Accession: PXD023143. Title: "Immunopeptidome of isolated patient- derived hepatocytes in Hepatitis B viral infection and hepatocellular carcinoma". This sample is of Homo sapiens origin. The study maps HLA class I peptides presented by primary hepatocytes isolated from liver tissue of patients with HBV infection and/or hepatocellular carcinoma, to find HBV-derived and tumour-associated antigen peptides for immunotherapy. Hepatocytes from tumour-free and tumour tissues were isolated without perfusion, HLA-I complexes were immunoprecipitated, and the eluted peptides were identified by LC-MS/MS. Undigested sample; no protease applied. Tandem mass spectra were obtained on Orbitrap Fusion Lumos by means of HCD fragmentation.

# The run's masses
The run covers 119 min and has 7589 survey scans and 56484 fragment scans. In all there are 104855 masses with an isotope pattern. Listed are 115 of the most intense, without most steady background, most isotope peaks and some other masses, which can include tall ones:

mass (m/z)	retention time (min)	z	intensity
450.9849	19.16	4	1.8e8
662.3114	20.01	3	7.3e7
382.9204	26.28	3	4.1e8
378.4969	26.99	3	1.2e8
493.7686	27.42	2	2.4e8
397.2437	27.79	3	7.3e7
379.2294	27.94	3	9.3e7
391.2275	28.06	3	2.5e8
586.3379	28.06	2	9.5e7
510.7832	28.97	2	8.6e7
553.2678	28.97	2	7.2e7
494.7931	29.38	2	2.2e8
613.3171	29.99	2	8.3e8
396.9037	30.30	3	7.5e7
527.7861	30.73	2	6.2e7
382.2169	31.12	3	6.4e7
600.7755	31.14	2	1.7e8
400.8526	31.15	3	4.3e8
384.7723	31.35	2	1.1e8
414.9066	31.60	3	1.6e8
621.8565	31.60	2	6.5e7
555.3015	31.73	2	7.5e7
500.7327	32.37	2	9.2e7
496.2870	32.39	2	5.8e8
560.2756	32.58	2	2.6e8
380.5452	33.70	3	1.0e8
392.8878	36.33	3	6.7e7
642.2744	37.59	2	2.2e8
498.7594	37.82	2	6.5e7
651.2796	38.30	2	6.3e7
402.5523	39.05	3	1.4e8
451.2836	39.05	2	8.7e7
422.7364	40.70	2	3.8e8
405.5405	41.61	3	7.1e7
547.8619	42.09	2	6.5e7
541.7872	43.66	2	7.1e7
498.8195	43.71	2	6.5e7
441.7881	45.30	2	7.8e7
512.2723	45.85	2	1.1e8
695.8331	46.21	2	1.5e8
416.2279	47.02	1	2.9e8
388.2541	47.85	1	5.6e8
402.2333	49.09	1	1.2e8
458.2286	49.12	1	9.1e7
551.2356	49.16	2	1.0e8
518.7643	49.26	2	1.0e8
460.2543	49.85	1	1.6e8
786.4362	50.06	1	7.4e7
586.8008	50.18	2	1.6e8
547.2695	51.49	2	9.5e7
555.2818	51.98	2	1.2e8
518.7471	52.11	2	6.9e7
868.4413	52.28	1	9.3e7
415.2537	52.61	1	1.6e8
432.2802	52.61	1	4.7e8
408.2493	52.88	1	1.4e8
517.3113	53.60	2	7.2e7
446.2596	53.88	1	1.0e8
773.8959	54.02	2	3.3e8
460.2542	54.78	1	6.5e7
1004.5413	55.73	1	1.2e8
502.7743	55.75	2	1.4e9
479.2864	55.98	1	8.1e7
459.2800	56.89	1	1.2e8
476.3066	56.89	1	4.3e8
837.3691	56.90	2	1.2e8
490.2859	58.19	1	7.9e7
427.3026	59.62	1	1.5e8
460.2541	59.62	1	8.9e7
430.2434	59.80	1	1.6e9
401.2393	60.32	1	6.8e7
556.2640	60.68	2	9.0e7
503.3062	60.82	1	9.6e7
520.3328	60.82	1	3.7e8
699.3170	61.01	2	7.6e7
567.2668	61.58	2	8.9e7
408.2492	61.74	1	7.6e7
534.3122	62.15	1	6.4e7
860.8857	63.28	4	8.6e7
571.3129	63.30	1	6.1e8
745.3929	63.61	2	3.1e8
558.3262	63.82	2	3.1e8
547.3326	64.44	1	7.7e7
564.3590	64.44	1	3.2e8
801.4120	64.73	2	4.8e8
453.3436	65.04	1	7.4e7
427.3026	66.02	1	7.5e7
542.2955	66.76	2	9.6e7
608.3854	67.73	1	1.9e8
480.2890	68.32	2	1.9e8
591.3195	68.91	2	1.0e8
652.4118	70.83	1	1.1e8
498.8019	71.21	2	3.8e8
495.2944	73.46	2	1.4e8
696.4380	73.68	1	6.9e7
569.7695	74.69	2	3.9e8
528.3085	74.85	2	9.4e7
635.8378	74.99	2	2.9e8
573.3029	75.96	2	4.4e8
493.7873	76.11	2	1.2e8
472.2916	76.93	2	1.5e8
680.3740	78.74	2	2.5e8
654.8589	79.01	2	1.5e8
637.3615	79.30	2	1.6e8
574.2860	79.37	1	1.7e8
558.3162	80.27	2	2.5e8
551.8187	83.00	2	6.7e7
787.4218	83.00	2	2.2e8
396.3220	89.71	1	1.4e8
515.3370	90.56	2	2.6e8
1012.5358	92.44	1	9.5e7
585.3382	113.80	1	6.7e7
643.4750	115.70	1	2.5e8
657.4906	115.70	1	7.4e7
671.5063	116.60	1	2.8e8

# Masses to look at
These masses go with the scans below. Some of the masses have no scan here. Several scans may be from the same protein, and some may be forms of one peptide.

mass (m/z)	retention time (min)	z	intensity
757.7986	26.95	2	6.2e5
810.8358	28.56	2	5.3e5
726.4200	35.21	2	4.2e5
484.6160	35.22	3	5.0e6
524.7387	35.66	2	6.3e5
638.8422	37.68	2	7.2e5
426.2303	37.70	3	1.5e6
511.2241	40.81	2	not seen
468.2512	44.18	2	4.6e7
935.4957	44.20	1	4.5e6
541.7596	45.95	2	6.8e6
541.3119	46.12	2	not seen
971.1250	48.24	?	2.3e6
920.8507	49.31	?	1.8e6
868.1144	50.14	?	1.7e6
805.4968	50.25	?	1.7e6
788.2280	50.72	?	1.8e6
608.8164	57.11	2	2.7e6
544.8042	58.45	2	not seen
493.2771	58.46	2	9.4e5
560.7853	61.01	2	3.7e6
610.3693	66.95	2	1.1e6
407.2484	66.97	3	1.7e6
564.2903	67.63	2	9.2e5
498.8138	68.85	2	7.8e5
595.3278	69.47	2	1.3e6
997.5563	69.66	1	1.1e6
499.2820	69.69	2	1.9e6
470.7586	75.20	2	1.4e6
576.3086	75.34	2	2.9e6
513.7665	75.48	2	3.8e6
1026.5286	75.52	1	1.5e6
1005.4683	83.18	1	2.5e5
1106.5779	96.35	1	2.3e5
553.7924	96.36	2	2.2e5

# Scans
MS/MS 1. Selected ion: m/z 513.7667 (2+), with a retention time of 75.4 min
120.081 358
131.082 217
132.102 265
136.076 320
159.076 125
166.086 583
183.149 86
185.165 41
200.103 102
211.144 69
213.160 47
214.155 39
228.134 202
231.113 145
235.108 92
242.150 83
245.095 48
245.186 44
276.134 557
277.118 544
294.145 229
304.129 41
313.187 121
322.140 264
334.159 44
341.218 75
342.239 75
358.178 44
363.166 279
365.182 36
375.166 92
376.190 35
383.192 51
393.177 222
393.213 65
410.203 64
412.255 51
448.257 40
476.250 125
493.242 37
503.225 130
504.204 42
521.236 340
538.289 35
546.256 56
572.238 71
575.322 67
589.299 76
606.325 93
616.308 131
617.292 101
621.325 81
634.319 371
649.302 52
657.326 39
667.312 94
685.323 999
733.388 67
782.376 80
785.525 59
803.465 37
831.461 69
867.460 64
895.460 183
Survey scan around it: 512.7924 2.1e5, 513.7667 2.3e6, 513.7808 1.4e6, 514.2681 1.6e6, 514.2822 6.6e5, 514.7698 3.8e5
Ranked matches:
  SAYAQIVQF | confident, 99%
Fragment assignments:
120.081 → imm. F
131.082 → a2
136.076 → imm. Y
159.076 → b2
166.086 → y1
185.165 → internal-IV-CO
200.103 → internal-AQ
213.160 → internal-IV
214.155 → internal-QI-CO
228.134 → internal-VQ
235.108 → internal-AY
242.150 → internal-QI
276.134 → y2-H2O
277.118 → y2-NH3
294.145 → y2
304.129 → b3-H2O
313.187 → internal-AQI
322.140 → b3
341.218 → internal-QIV
363.166 → internal-YAQ
365.182 → a4
375.166 → b4-H2O
376.190 → y3-NH3
393.177 → b4
393.213 → y3
412.255 → internal-AQIV
476.250 → internal-YAQI
493.242 → a5
503.225 → b5-H2O
504.204 → b5-NH3
521.236 → b5
606.325 → a6
616.308 → b6-H2O
617.292 → b6-NH3
634.319 → b6
733.388 → b7

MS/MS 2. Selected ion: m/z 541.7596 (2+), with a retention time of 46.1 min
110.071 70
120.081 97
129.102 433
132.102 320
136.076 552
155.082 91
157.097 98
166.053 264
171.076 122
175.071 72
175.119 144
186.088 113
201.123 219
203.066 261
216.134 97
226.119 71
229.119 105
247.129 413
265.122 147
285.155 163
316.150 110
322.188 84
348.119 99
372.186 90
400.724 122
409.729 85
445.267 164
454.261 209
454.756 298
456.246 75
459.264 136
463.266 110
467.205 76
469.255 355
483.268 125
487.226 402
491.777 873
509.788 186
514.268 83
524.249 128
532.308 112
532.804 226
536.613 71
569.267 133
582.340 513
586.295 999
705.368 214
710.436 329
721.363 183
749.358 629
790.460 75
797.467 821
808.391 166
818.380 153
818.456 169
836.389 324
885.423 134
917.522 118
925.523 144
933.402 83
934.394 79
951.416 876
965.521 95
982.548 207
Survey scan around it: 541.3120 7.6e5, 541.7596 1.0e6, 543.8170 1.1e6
Ranked matches:
  QRSDVYSDL | confident, 99%
Fragment assignments:
132.102 → y1
136.076 → imm. Y
229.119 → y2-H2O
247.129 → y2
316.150 → y3-H2O
467.205 → b8-H2O++
487.226 → b4
569.267 → b5-NH3
586.295 → b5
721.363 → a6
749.358 → b6
808.391 → a7
818.380 → b7-H2O
836.389 → b7
933.402 → b8-H2O
934.394 → b8-NH3
951.416 → b8
Probable second peptide in the scan: VGQSKIFFR, 2+, precursor 541.31. Ions: b2 157.097, y1 175.119, b3 285.155, y2 322.188, b4 372.186, y3 469.255, y4 582.340, y5 710.436, y6 797.467, y7 925.523, y8 982.548

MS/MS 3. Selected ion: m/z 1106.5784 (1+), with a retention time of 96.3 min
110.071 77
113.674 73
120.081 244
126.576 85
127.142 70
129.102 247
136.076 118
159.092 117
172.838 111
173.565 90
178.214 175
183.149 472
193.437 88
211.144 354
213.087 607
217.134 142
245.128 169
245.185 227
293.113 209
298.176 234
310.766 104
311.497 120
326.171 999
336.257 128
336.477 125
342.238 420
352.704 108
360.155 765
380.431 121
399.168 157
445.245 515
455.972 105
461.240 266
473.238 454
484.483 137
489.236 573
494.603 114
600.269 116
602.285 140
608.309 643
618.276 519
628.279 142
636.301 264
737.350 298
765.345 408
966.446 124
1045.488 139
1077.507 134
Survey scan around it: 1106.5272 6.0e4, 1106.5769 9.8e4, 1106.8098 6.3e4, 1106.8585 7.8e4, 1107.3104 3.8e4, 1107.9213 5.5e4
Ranked matches:
  FPDLYEPIL | confident, 99%
Fragment assignments:
120.081 → imm. F
136.076 → imm. Y
217.134 → a2
245.128 → b2
245.185 → y2
326.171 → internal-PDL
342.238 → y3
360.155 → b3
445.245 → a4
473.238 → b4
489.236 → internal-PDLY
608.309 → a5
618.276 → internal-PDLYE
636.301 → b5
737.350 → a6
765.345 → b6

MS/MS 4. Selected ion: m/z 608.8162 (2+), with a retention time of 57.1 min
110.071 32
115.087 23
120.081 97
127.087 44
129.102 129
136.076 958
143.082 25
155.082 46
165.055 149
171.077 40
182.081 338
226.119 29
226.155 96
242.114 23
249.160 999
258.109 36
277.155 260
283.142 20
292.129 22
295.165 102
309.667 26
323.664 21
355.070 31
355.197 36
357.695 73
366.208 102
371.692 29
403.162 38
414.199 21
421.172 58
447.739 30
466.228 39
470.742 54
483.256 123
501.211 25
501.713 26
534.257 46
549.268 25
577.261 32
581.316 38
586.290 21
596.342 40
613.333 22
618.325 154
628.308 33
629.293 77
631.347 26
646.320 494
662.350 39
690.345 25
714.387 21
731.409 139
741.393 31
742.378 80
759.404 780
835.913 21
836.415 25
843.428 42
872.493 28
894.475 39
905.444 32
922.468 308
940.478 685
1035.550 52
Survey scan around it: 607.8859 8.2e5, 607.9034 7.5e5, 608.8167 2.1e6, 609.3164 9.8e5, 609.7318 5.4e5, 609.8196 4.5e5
Ranked matches:
  YLPKEQYLY | probable, 90%
Fragment assignments:
136.076 → imm. Y
182.081 → y1
226.155 → internal-PK
249.160 → a2
258.109 → internal-EQ
277.155 → b2
292.129 → internal-QY
295.165 → y2
355.197 → internal-PKE
371.692 → b6-NH3++
403.162 → internal-EQY-H2O
421.172 → internal-EQY
470.742 → y7++
483.256 → internal-PKEQ
534.257 → internal-EQYL
549.268 → internal-KEQY
586.290 → y4
613.333 → b5-H2O
631.347 → b5
646.320 → internal-PKEQY
731.409 → a6
741.393 → b6-H2O
742.378 → b6-NH3
759.404 → b6
843.428 → y6
894.475 → a7
905.444 → b7-NH3
922.468 → b7
940.478 → y7
1035.550 → b8

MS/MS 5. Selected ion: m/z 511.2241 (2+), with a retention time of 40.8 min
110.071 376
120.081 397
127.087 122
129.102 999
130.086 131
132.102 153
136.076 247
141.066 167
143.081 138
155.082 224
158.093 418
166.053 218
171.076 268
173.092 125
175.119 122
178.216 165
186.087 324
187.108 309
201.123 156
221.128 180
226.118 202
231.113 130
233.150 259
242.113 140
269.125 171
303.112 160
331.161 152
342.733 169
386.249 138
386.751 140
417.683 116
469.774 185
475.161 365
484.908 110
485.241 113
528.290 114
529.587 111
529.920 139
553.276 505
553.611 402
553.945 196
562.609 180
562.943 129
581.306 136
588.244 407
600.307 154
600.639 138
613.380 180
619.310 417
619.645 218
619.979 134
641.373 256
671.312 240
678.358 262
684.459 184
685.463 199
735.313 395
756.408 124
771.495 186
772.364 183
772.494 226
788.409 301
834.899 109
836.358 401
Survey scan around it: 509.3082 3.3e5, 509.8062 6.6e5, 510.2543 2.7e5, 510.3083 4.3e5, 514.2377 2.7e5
Ranked matches:
  NATFIGDHM[Oxidation] | confident, 99%
Fragment assignments:
110.071 → imm. H
120.081 → imm. F
158.093 → a2
166.053 → y1
186.087 → b2
269.125 → b3-H2O
303.112 → y2
475.161 → y4
588.244 → y5
671.312 → y6-CH4SO
735.313 → y6
772.364 → y7-CH4SO
836.358 → y7

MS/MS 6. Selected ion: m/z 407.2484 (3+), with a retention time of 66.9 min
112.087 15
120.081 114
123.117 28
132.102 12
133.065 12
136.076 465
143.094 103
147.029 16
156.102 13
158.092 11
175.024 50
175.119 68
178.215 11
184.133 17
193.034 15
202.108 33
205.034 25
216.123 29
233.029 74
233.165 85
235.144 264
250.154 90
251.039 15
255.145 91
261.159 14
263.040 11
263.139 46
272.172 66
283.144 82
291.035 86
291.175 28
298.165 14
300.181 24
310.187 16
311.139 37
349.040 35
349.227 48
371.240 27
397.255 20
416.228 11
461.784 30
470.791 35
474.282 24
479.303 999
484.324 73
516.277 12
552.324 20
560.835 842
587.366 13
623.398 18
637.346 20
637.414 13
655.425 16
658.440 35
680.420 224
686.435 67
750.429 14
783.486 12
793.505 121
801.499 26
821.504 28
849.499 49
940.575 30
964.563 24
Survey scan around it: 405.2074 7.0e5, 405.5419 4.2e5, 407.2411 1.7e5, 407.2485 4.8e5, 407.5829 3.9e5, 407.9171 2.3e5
Ranked matches:
  VYFLGRLVPR | confident, 99%
Fragment assignments:
112.087 → imm. R-NH3
120.081 → imm. F
136.076 → imm. Y
158.092 → y1-NH3
175.119 → y1
233.165 → internal-FL-CO
235.144 → a2
255.145 → y2-NH3
261.159 → internal-FL
263.139 → b2
272.172 → y2
283.144 → internal-YF-CO
311.139 → internal-YF
349.227 → y6++
371.240 → y3
397.255 → y7-NH3++
470.791 → y8-NH3++
474.282 → internal-FLGR
479.303 → y8++
484.324 → y4
552.324 → y9-NH3++
560.835 → y9++
623.398 → y5-NH3
680.420 → y6-NH3
793.505 → y7-NH3
821.504 → a7
849.499 → b7
940.575 → y8-NH3

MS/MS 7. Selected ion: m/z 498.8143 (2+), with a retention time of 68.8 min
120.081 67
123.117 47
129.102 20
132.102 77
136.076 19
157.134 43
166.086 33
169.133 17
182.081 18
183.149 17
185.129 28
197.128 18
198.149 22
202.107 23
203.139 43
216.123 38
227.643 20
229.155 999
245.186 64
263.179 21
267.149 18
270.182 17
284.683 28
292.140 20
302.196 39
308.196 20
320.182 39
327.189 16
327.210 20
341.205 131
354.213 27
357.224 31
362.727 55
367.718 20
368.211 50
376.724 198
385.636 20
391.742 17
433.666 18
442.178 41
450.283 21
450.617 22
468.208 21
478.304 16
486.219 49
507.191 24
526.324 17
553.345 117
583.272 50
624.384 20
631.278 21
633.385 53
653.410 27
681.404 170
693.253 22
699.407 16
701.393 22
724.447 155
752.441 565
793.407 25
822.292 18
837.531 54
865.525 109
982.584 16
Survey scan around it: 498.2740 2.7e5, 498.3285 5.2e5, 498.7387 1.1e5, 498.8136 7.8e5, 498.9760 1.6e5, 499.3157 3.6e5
Ranked matches:
  SRIPVQALL | confident, 99%
Fragment assignments:
132.102 → y1
227.643 → b4++
245.186 → y2
341.205 → b6++
357.224 → b3
367.718 → b7-H2O++
368.211 → b7-NH3++
376.724 → b7++
526.324 → y5-NH3
553.345 → b5
653.410 → a6
681.404 → b6
724.447 → a7
752.441 → b7
837.531 → a8
865.525 → b8

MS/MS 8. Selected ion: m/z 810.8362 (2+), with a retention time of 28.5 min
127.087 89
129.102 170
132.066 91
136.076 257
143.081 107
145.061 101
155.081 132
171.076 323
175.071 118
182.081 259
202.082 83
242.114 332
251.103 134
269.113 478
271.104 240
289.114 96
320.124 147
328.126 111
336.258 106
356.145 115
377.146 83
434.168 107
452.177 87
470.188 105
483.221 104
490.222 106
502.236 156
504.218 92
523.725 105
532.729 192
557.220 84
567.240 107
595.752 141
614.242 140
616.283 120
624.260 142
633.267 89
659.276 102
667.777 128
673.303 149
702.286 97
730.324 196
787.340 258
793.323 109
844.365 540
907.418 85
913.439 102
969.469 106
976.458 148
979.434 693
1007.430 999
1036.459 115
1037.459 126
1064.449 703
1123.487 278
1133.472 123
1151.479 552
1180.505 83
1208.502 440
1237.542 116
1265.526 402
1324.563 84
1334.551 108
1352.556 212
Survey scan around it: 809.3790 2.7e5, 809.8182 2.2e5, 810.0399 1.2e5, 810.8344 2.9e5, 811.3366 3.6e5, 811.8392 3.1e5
Ranked matches:
  SGGGSRGGGGGGYGSGGSSY | confident, 99%
Fragment assignments:
136.076 → imm. Y
145.061 → b2
175.071 → internal-SS
182.081 → y1
202.082 → b3
251.103 → y2-H2O
269.113 → y2
289.114 → internal-SGGS
328.126 → b5-H2O
356.145 → y3
452.177 → y5-H2O
470.188 → y5
502.236 → b6
504.218 → b13++
523.725 → b14-H2O++
532.729 → b14++
557.220 → y6
567.240 → b15-H2O++
595.752 → b16-H2O++
614.242 → y7
616.283 → b8
624.260 → b17-H2O++
633.267 → b17++
667.777 → b18-H2O++
673.303 → b9
730.324 → b10
787.340 → b11
844.365 → b12
979.434 → a13
1007.430 → b13
1036.459 → a14
1037.459 → a14 M+1
1064.449 → b14
1123.487 → a15
1133.472 → b15-H2O
1151.479 → b15
1180.505 → a16
1208.502 → b16
1265.526 → b17
1324.563 → a18
1334.551 → b18-H2O
1352.556 → b18

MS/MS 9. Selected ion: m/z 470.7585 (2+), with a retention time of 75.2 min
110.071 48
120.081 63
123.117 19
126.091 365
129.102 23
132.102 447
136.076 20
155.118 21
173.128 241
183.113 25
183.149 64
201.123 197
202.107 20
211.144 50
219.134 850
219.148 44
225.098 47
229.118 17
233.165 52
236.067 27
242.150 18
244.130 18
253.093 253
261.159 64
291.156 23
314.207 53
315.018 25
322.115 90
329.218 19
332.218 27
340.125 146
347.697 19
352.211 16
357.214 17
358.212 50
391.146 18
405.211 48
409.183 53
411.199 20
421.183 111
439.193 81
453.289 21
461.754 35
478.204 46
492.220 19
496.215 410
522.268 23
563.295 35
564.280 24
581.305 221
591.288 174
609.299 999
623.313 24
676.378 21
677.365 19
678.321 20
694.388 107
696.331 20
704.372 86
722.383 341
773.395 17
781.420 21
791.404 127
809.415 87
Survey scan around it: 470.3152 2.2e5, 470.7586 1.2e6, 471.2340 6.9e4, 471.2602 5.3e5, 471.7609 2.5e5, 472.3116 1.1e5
Ranked matches:
  DHSVGLLSL | confident, 99%
Fragment assignments:
110.071 → imm. H
132.102 → y1
201.123 → y2-H2O
219.134 → y2
225.098 → a2
244.130 → internal-SVG
253.093 → b2
314.207 → y3-H2O
322.115 → b3-H2O
332.218 → y3
340.125 → b3
357.214 → internal-SVGL
405.211 → b8++
411.199 → a4
421.183 → b4-H2O
439.193 → b4
461.754 → precursor-H2O++
478.204 → b5-H2O
496.215 → b5
581.305 → a6
591.288 → b6-H2O
609.299 → b6
694.388 → a7
704.372 → b7-H2O
722.383 → b7
781.420 → a8
791.404 → b8-H2O
809.415 → b8

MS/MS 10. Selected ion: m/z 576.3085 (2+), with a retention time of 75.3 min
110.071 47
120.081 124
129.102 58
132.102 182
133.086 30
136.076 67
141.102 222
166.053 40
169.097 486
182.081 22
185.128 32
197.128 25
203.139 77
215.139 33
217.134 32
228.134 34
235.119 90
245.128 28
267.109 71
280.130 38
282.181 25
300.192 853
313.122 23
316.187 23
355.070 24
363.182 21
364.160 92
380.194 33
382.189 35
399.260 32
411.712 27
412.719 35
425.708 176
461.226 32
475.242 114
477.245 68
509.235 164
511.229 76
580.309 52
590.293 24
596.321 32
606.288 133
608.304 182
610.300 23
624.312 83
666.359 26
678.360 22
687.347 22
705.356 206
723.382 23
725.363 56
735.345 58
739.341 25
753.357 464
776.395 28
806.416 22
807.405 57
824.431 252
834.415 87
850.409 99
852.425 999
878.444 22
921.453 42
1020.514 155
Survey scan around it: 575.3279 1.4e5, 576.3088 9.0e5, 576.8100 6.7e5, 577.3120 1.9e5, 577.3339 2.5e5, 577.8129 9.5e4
Ranked matches:
  FPHELEVPAL | confident, 99%
Fragment assignments:
110.071 → imm. H
120.081 → imm. F
132.102 → y1
141.102 → internal-PA-CO
169.097 → internal-PA
185.128 → y2-H2O
197.128 → internal-VP
203.139 → y2
217.134 → a2
235.119 → internal-PH
245.128 → b2
267.109 → internal-HE
282.181 → y3-H2O
300.192 → y3
364.160 → internal-PHE
380.194 → internal-HEL
382.189 → b3
399.260 → y4
475.242 → b8++
477.245 → internal-PHEL
509.235 → internal-HELE
511.229 → b4
596.321 → a5
606.288 → internal-PHELE
624.312 → b5
705.356 → internal-PHELEV
725.363 → a6
735.345 → b6-H2O
753.357 → b6
824.431 → a7
834.415 → b7-H2O
852.425 → b7
1020.514 → b9

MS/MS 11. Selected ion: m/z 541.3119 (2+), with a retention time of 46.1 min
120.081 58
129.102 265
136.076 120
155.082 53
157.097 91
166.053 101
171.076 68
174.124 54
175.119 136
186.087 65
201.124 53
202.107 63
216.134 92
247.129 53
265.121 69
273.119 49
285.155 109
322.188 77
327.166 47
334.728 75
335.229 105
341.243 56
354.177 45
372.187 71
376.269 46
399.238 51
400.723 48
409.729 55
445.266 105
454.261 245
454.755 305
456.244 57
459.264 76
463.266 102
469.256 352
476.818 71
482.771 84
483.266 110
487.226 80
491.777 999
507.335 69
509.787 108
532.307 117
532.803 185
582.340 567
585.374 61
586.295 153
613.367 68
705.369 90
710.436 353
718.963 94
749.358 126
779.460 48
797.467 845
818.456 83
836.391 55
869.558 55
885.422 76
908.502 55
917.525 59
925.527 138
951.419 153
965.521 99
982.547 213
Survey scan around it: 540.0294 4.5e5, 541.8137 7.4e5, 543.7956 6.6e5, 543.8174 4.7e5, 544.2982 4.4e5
Ranked matches:
  VGQSKIFFR | confident, 99%
Fragment assignments:
120.081 → imm. F
129.102 → a2
157.097 → b2
175.119 → y1
186.087 → internal-GQ
216.134 → internal-SK
273.119 → internal-GQS
285.155 → b3
322.188 → y2
354.177 → b4-H2O
372.187 → b4
399.238 → y6++
454.755 → y7-NH3++
463.266 → y7++
469.256 → y3
482.771 → y8-H2O++
483.266 → y8-NH3++
491.777 → y8++
532.307 → precursor-H2O++
532.803 → precursor-NH3++
582.340 → y4
585.374 → a6
613.367 → b6
710.436 → y5
779.460 → y6-H2O
797.467 → y6
908.502 → y7-NH3
925.527 → y7
965.521 → y8-NH3
982.547 → y8

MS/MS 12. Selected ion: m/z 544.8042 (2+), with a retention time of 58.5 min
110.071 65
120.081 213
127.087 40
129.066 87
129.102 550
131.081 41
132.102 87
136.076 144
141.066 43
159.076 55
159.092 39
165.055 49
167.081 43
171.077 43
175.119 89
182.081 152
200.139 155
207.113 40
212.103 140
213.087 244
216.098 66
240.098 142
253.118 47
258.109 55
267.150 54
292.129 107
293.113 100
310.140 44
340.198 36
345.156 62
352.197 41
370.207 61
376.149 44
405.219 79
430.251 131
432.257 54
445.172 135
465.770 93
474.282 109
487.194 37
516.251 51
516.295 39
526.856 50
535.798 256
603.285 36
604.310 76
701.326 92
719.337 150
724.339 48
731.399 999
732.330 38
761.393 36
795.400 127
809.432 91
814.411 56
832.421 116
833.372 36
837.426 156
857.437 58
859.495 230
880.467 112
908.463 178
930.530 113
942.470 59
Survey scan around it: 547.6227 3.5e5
Ranked matches:
  GTAKWAWLR | confident, 99%
Fragment assignments:
131.081 → a2
141.066 → b2-H2O
159.076 → b2
159.092 → imm. W
175.119 → y1
212.103 → b3-H2O
340.198 → b4-H2O
430.251 → y6++
465.770 → y7++
474.282 → y3
516.295 → y8++
535.798 → precursor-H2O++
731.399 → y5
859.495 → y6
930.530 → y7

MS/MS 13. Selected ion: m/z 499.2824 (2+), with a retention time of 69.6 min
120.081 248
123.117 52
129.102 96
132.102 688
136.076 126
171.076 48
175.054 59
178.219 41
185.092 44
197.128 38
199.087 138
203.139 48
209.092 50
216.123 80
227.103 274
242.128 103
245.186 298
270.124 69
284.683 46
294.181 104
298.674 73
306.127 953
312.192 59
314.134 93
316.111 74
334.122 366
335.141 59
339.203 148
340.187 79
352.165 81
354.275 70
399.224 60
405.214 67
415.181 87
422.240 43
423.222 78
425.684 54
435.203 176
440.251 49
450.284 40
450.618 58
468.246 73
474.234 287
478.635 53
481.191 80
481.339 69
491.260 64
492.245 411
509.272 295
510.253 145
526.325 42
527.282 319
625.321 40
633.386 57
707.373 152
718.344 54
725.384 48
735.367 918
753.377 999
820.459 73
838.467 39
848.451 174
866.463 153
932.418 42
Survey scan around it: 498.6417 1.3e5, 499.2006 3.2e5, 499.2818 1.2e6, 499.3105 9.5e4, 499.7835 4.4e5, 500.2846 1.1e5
Ranked matches:
  QPITSPEIL | confident, 99%
Fragment assignments:
132.102 → y1
185.092 → internal-SP
209.092 → b2-NH3
227.103 → internal-PE
245.186 → y2
294.181 → internal-PIT-H2O
312.192 → internal-PIT
314.134 → internal-SPE
339.203 → b3
340.187 → internal-PEI
399.224 → internal-PITS
415.181 → internal-TSPE
422.240 → b4-H2O
423.222 → b4-NH3
440.251 → b4
509.272 → b5-H2O
510.253 → b5-NH3
527.282 → b5
625.321 → internal-PITSPE
725.384 → a7
735.367 → b7-H2O
753.377 → b7
838.467 → a8
848.451 → b8-H2O
866.463 → b8

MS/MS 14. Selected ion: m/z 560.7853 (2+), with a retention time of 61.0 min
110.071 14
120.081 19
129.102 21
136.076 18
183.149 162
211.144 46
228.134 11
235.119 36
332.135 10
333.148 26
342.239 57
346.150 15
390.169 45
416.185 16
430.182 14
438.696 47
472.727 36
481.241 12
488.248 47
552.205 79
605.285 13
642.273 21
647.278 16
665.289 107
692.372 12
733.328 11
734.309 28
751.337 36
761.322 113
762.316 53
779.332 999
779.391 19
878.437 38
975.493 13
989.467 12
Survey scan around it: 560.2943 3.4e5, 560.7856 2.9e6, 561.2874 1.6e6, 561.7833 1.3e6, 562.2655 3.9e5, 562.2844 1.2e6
Ranked matches:
  HPDSDLNPIL | confident, 99%
Fragment assignments:
110.071 → imm. H
183.149 → internal-PI-CO
211.144 → internal-PI
228.134 → internal-LN
235.119 → b2
332.135 → b3-H2O
333.148 → b6++
342.239 → y3
390.169 → b7++
430.182 → b8-NH3++
438.696 → b8++
552.205 → b5
642.273 → internal-PDSDLN
647.278 → b6-H2O
665.289 → b6
751.337 → a7
761.322 → b7-H2O
779.332 → b7
989.467 → b9

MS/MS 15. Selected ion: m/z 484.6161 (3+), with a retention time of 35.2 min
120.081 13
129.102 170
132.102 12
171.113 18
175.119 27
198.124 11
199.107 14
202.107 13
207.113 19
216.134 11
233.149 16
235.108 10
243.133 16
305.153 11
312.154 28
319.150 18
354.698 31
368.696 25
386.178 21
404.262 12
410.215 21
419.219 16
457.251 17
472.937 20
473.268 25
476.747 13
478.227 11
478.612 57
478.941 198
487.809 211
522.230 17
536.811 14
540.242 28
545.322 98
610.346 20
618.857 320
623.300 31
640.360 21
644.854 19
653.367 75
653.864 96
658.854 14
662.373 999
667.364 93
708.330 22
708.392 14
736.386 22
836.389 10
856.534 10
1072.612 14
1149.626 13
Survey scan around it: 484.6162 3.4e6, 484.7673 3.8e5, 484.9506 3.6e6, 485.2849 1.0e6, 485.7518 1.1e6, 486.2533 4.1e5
Ranked matches:
  KSFDTSLIRKTR | confident, 99%
Fragment assignments:
120.081 → imm. F
175.119 → y1
198.124 → b2-H2O
199.107 → b2-NH3
207.113 → internal-SF-CO
216.134 → b2
235.108 → internal-SF
404.262 → y3
478.227 → b4
478.612 → precursor-H2O+++
478.941 → precursor-NH3+++
487.809 → y8++
536.811 → y9-NH3++
545.322 → y9++
610.346 → y10-NH3++
618.857 → y10++
653.367 → y11-H2O++
653.864 → y11-NH3++
662.373 → y11++
856.534 → y7-NH3
1072.612 → y9-NH3

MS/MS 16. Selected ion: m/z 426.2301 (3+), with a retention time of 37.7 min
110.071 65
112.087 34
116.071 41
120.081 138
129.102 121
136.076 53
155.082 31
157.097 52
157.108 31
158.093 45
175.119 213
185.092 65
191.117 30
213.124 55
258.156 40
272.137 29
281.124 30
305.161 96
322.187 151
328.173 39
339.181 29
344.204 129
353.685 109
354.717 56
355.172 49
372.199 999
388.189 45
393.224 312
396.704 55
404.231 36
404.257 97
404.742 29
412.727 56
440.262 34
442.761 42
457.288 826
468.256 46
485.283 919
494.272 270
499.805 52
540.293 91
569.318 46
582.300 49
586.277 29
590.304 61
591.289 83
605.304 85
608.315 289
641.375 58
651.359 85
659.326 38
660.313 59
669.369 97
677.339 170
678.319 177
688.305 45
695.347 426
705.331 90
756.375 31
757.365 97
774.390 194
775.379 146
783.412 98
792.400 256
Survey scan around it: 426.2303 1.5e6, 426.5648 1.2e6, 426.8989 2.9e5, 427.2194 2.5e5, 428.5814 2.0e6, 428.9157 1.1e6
Ranked matches:
  RTNLPSNTAFR | confident, 99%
Fragment assignments:
112.087 → imm. R-NH3
120.081 → imm. F
157.097 → internal-PS-CO
157.108 → y1-H2O
158.093 → y1-NH3
175.119 → y1
185.092 → internal-PS
258.156 → b2
305.161 → y2-NH3
322.187 → y2
344.204 → a3
355.172 → b3-NH3
372.199 → b3
388.189 → y7-NH3++
393.224 → y3
396.704 → y7++
457.288 → a4
468.256 → b4-NH3
485.283 → b4
494.272 → y4
590.304 → y5-H2O
591.289 → y5-NH3
608.315 → y5
641.375 → a6
651.359 → b6-H2O
669.369 → b6
677.339 → y6-H2O
678.319 → y6-NH3
695.347 → y6
774.390 → y7-H2O
775.379 → y7-NH3
783.412 → b7
792.400 → y7

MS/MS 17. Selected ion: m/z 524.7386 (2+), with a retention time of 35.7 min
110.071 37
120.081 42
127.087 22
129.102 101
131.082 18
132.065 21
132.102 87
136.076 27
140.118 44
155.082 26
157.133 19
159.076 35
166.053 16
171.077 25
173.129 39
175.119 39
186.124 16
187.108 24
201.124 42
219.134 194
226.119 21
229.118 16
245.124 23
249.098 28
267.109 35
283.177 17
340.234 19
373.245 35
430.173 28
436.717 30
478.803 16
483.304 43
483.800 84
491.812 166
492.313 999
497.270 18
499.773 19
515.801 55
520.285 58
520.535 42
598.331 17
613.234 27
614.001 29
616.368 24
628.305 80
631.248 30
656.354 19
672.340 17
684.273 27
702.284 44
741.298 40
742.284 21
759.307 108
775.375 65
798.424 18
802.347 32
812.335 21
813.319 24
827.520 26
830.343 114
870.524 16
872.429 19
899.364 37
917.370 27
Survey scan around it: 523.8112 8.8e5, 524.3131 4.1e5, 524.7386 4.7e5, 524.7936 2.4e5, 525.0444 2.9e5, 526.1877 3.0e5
Ranked matches:
  EHYSNAGASL | confident, 99%
Fragment assignments:
110.071 → imm. H
132.102 → y1
136.076 → imm. Y
201.124 → y2-H2O
219.134 → y2
249.098 → b2-H2O
267.109 → b2
430.173 → b3
613.234 → b5-H2O
631.248 → b5
684.273 → b6-H2O
702.284 → b6
741.298 → b7-H2O
742.284 → b7-NH3
759.307 → b7
802.347 → a8
812.335 → b8-H2O
813.319 → b8-NH3
830.343 → b8
899.364 → b9-H2O
917.370 → b9

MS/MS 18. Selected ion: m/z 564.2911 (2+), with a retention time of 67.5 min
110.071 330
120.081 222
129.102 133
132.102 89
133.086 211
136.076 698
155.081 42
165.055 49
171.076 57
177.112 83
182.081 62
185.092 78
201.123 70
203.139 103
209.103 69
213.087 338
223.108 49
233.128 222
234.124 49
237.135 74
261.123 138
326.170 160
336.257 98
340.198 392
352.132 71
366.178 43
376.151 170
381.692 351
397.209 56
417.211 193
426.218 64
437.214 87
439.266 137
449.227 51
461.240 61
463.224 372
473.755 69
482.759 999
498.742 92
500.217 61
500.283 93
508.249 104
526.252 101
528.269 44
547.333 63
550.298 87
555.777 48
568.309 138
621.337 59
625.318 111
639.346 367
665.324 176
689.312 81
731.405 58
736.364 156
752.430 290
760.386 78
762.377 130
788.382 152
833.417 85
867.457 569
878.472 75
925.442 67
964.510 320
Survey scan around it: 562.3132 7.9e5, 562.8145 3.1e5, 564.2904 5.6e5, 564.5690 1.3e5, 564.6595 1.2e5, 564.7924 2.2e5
Ranked matches:
  YPDLAEVHAL | confident, 99%
Fragment assignments:
110.071 → imm. H
132.102 → y1
136.076 → imm. Y
185.092 → internal-PD-CO
203.139 → y2
209.103 → internal-HA
213.087 → internal-PD
233.128 → a2
237.135 → internal-VH
261.123 → b2
326.170 → internal-PDL
340.198 → y3
366.178 → internal-EVH
376.151 → b3
397.209 → internal-PDLA
437.214 → internal-AEVH
439.266 → y4
463.224 → b8++
473.755 → y9-H2O++
482.759 → y9++
498.742 → b9++
526.252 → internal-PDLAE
550.298 → y5-H2O
555.777 → precursor-NH3++
568.309 → y5
621.337 → y6-H2O
625.318 → internal-PDLAEV
639.346 → y6
689.312 → b6
752.430 → y7
760.386 → a7
788.382 → b7
867.457 → y8
925.442 → b8
964.510 → y9

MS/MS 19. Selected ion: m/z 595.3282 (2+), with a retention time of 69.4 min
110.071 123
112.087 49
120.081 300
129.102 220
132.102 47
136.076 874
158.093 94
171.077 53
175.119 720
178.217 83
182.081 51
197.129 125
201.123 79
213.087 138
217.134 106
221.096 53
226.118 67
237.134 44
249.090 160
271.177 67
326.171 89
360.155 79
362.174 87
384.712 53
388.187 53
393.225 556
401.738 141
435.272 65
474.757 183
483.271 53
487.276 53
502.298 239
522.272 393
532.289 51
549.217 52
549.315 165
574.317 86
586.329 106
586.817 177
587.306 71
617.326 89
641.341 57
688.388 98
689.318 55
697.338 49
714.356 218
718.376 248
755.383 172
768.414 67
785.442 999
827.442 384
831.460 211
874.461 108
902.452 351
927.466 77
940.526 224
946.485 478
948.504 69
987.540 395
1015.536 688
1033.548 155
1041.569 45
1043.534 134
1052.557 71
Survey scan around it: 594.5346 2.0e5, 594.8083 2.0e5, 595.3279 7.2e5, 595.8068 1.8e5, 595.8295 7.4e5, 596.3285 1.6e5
Ranked matches:
  [Gln->pyro-Glu]-QLYPRNFLR | confident, 99%
Fragment assignments:
112.087 → imm. R-NH3
120.081 → imm. F
136.076 → imm. Y
158.093 → y1-NH3
175.119 → y1
197.129 → a2
271.177 → y2-NH3
388.187 → b3
393.225 → y6-NH3++
401.738 → y6++
435.272 → y3
474.757 → y7-NH3++
483.271 → y7++
532.289 → y4-NH3
549.315 → y4
586.817 → precursor-NH3++
641.341 → b5
688.388 → y5-NH3
755.383 → b6
785.442 → y6-NH3
874.461 → a7
902.452 → b7
948.504 → y7-NH3
987.540 → a8
1015.536 → b8

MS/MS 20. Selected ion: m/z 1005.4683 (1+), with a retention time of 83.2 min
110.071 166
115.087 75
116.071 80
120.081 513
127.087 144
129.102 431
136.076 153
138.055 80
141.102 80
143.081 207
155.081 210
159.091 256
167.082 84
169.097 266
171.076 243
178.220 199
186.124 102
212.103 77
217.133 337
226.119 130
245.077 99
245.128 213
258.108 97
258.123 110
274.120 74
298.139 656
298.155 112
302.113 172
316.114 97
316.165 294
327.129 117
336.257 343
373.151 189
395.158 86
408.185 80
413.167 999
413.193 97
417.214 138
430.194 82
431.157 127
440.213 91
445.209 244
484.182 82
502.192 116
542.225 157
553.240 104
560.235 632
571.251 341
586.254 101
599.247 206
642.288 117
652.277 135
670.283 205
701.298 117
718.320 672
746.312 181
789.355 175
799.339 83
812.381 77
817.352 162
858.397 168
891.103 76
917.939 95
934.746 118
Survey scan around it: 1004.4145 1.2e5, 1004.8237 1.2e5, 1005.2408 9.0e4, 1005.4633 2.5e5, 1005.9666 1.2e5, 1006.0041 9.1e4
Ranked matches:
  FPAEDWAGL | confident, 99%
Fragment assignments:
120.081 → imm. F
159.091 → imm. W
217.133 → a2
245.128 → b2
298.139 → internal-PAE
316.114 → internal-AED
316.165 → b3
373.151 → internal-DWA
413.167 → internal-PAED
417.214 → a4
431.157 → internal-EDW
445.209 → b4
502.192 → internal-AEDW
542.225 → b5-H2O
560.235 → b5
599.247 → internal-PAEDW
670.283 → internal-PAEDWA
718.320 → a6
746.312 → b6
789.355 → a7
799.339 → b7-H2O
817.352 → b7
858.397 → y8

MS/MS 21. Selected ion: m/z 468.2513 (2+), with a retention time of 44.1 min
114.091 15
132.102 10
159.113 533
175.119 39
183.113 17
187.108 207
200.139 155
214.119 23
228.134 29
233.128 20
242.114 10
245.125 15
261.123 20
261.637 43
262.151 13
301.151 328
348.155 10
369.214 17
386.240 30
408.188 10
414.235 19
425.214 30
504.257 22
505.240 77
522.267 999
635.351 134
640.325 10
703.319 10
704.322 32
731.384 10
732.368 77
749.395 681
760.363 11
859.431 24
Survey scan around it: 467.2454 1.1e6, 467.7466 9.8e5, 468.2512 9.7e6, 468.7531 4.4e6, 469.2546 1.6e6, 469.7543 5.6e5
Ranked matches:
  SVNIPYSR | confident, 99%
Fragment assignments:
159.113 → a2
175.119 → y1
187.108 → b2
200.139 → internal-NI-CO
214.119 → internal-VN
228.134 → internal-NI
233.128 → internal-PY-CO
245.125 → y2-NH3
261.123 → internal-PY
261.637 → y4++
262.151 → y2
301.151 → b3
348.155 → internal-PYS
386.240 → a4
408.188 → y3-NH3
414.235 → b4
425.214 → y3
504.257 → y4-H2O
505.240 → y4-NH3
522.267 → y4
635.351 → y5
731.384 → y6-H2O
732.368 → y6-NH3
749.395 → y6

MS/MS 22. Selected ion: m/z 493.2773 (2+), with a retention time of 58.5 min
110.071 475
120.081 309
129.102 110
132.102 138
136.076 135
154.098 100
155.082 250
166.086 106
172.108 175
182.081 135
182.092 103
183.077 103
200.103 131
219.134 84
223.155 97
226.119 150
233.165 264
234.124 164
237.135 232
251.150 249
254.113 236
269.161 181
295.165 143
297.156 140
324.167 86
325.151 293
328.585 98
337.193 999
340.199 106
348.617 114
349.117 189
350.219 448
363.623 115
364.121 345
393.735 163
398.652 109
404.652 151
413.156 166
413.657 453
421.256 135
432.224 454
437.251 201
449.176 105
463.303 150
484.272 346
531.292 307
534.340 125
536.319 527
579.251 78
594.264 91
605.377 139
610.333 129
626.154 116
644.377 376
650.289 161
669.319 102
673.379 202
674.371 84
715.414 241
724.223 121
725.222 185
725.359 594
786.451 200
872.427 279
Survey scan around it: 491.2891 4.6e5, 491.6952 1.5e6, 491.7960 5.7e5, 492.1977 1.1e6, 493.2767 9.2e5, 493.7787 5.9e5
Ranked matches:
  QAAALVHIY | confident, 99%
Fragment assignments:
110.071 → imm. H
136.076 → imm. Y
172.108 → a2
182.081 → y1
182.092 → b2-H2O
183.077 → b2-NH3
200.103 → b2
223.155 → internal-HI-CO
237.135 → internal-VH
251.150 → internal-HI
254.113 → b3-NH3
295.165 → y2
324.167 → b4-H2O
325.151 → b4-NH3
337.193 → b7-H2O++
350.219 → internal-LVH
421.256 → internal-ALVH
432.224 → y3
437.251 → b5-H2O
463.303 → internal-LVHI
484.272 → precursor-H2O++
531.292 → y4
536.319 → b6-H2O
644.377 → y5
673.379 → b7-H2O
715.414 → y6
786.451 → y7
Probable second peptide in the scan: IFDGNVAHI, 2+, precursor 493.26. Ions: y1 132.102, y2 269.161, y3 340.199, y6 610.333, y7 725.359, y8 872.427

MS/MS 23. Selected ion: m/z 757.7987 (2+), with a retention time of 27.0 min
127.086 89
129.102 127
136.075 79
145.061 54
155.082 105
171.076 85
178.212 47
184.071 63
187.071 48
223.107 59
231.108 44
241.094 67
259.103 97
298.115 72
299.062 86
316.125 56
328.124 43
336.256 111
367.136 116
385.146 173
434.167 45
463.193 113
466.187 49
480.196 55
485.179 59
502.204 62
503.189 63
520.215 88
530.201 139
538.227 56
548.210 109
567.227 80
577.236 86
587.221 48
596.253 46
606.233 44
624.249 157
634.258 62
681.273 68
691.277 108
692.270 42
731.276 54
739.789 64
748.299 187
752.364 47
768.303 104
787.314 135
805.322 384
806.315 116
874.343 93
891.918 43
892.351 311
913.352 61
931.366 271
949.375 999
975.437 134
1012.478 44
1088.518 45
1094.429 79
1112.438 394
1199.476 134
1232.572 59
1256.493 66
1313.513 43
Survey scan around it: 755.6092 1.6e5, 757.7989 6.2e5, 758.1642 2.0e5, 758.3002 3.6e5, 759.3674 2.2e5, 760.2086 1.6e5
Ranked matches:
  GSGGGSYGSGGGGGGHGSY | confident, 99%
Fragment assignments:
136.075 → imm. Y
145.061 → b2
184.071 → b3-H2O
231.108 → a4
241.094 → b4-H2O
259.103 → b4
298.115 → b5-H2O
316.125 → b5
385.146 → b6-H2O
463.193 → y4
466.187 → y12-H2O++
502.204 → y5-H2O
520.215 → y5
548.210 → b7-H2O
577.236 → y6
634.258 → y7
691.277 → y8
692.270 → b9-H2O
748.299 → y9
787.314 → y10-H2O
805.322 → y10
874.343 → y11-H2O
892.351 → y11
931.366 → y12-H2O
949.375 → y12
1094.429 → y13-H2O
1112.438 → y13
1199.476 → y14
1256.493 → y15
1313.513 → y16

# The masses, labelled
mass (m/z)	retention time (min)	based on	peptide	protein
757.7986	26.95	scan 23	GSGGGSYGSGGGGGGHGSY	KRT1 (or a close relative), a contaminant
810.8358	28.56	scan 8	SGGGSRGGGGGGYGSGGSSY	KRT1 (or a close relative), a contaminant
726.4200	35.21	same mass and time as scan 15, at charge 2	KSFDTSLIRKTR	ATP6AP2
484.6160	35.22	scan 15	KSFDTSLIRKTR	ATP6AP2
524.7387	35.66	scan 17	EHYSNAGASL	AOX1
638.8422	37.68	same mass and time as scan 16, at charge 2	RTNLPSNTAFR	AOX1
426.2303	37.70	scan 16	RTNLPSNTAFR	AOX1
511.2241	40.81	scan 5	NATFIGDHM[Oxidation]	WDR7
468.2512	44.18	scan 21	SVNIPYSR	AOX1
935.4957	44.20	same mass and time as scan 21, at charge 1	SVNIPYSR	AOX1
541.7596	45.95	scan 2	QRSDVYSDL	TYROBP
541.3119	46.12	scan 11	VGQSKIFFR	MYH14
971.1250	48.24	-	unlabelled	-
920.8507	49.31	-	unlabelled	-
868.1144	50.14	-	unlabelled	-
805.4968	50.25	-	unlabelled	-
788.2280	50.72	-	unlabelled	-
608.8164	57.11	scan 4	YLPKEQYLY	AFG3L2
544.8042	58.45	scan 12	GTAKWAWLR	SKIC3
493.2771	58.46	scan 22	QAAALVHIY	AOX1
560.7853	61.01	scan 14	HPDSDLNPIL	AOX1
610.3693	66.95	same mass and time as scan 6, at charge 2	VYFLGRLVPR	TYROBP
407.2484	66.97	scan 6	VYFLGRLVPR	TYROBP
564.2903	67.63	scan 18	YPDLAEVHAL	SKIC3
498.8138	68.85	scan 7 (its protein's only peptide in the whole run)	SRIPVQALL	GNL1 (rests on one peptide)
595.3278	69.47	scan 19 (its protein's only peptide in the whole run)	[Gln->pyro-Glu]-QLYPRNFLR	MRPL41 (rests on one peptide)
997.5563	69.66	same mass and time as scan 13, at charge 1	QPITSPEIL	FERMT2
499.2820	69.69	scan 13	QPITSPEIL	FERMT2
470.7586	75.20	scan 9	DHSVGLLSL	WDR7
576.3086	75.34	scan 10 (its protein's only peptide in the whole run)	FPHELEVPAL	PEX6 (rests on one peptide)
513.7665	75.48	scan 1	SAYAQIVQF	AFG3L2
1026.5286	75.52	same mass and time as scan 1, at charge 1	SAYAQIVQF	AFG3L2
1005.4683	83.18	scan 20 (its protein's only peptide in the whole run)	FPAEDWAGL	SEM1 (rests on one peptide)
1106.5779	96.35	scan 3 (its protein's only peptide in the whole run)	FPDLYEPIL	USP38 (rests on one peptide)
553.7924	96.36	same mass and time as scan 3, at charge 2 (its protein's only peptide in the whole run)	FPDLYEPIL	USP38 (rests on one peptide)

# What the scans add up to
- Scans 1 and 4: 2 peptides of Mitochondrial inner membrane m-AAA protease component AFG3L2 (AFG3L2, Q9Y4W6). These scans cover residues 608-616 and 656-664 of its 797 residues.
- Scans 2 and 6: 2 peptides of TYRO protein tyrosine kinase-binding protein (TYROBP, O43914). These scans cover residues 61-70 and 97-105 of its 113 residues.
- Scans 5 and 9: 2 peptides of WD repeat-containing protein 7 (WDR7, Q9Y4E6). These scans cover residues 539-547 and 906-914 of its 1490 residues.
- Scans 8 and 23: 2 peptides of Keratin, type II cytoskeletal 1 (KRT1, P04264), a common contaminant. These scans cover residues 513-532 and 560-578 of its 644 residues.
- Scans 12 and 18: 2 peptides of Superkiller complex protein 3 (SKIC3, Q6PGP7). These scans cover residues 416-425 and 561-569 of its 1564 residues.
- Scans 14, 16, 17, 21 and 22: 5 peptides of Aldehyde oxidase (AOX1, Q06278). These scans cover residues 363-372, 413-420, 871-880, 911-921 and 1025-1033 of its 1338 residues.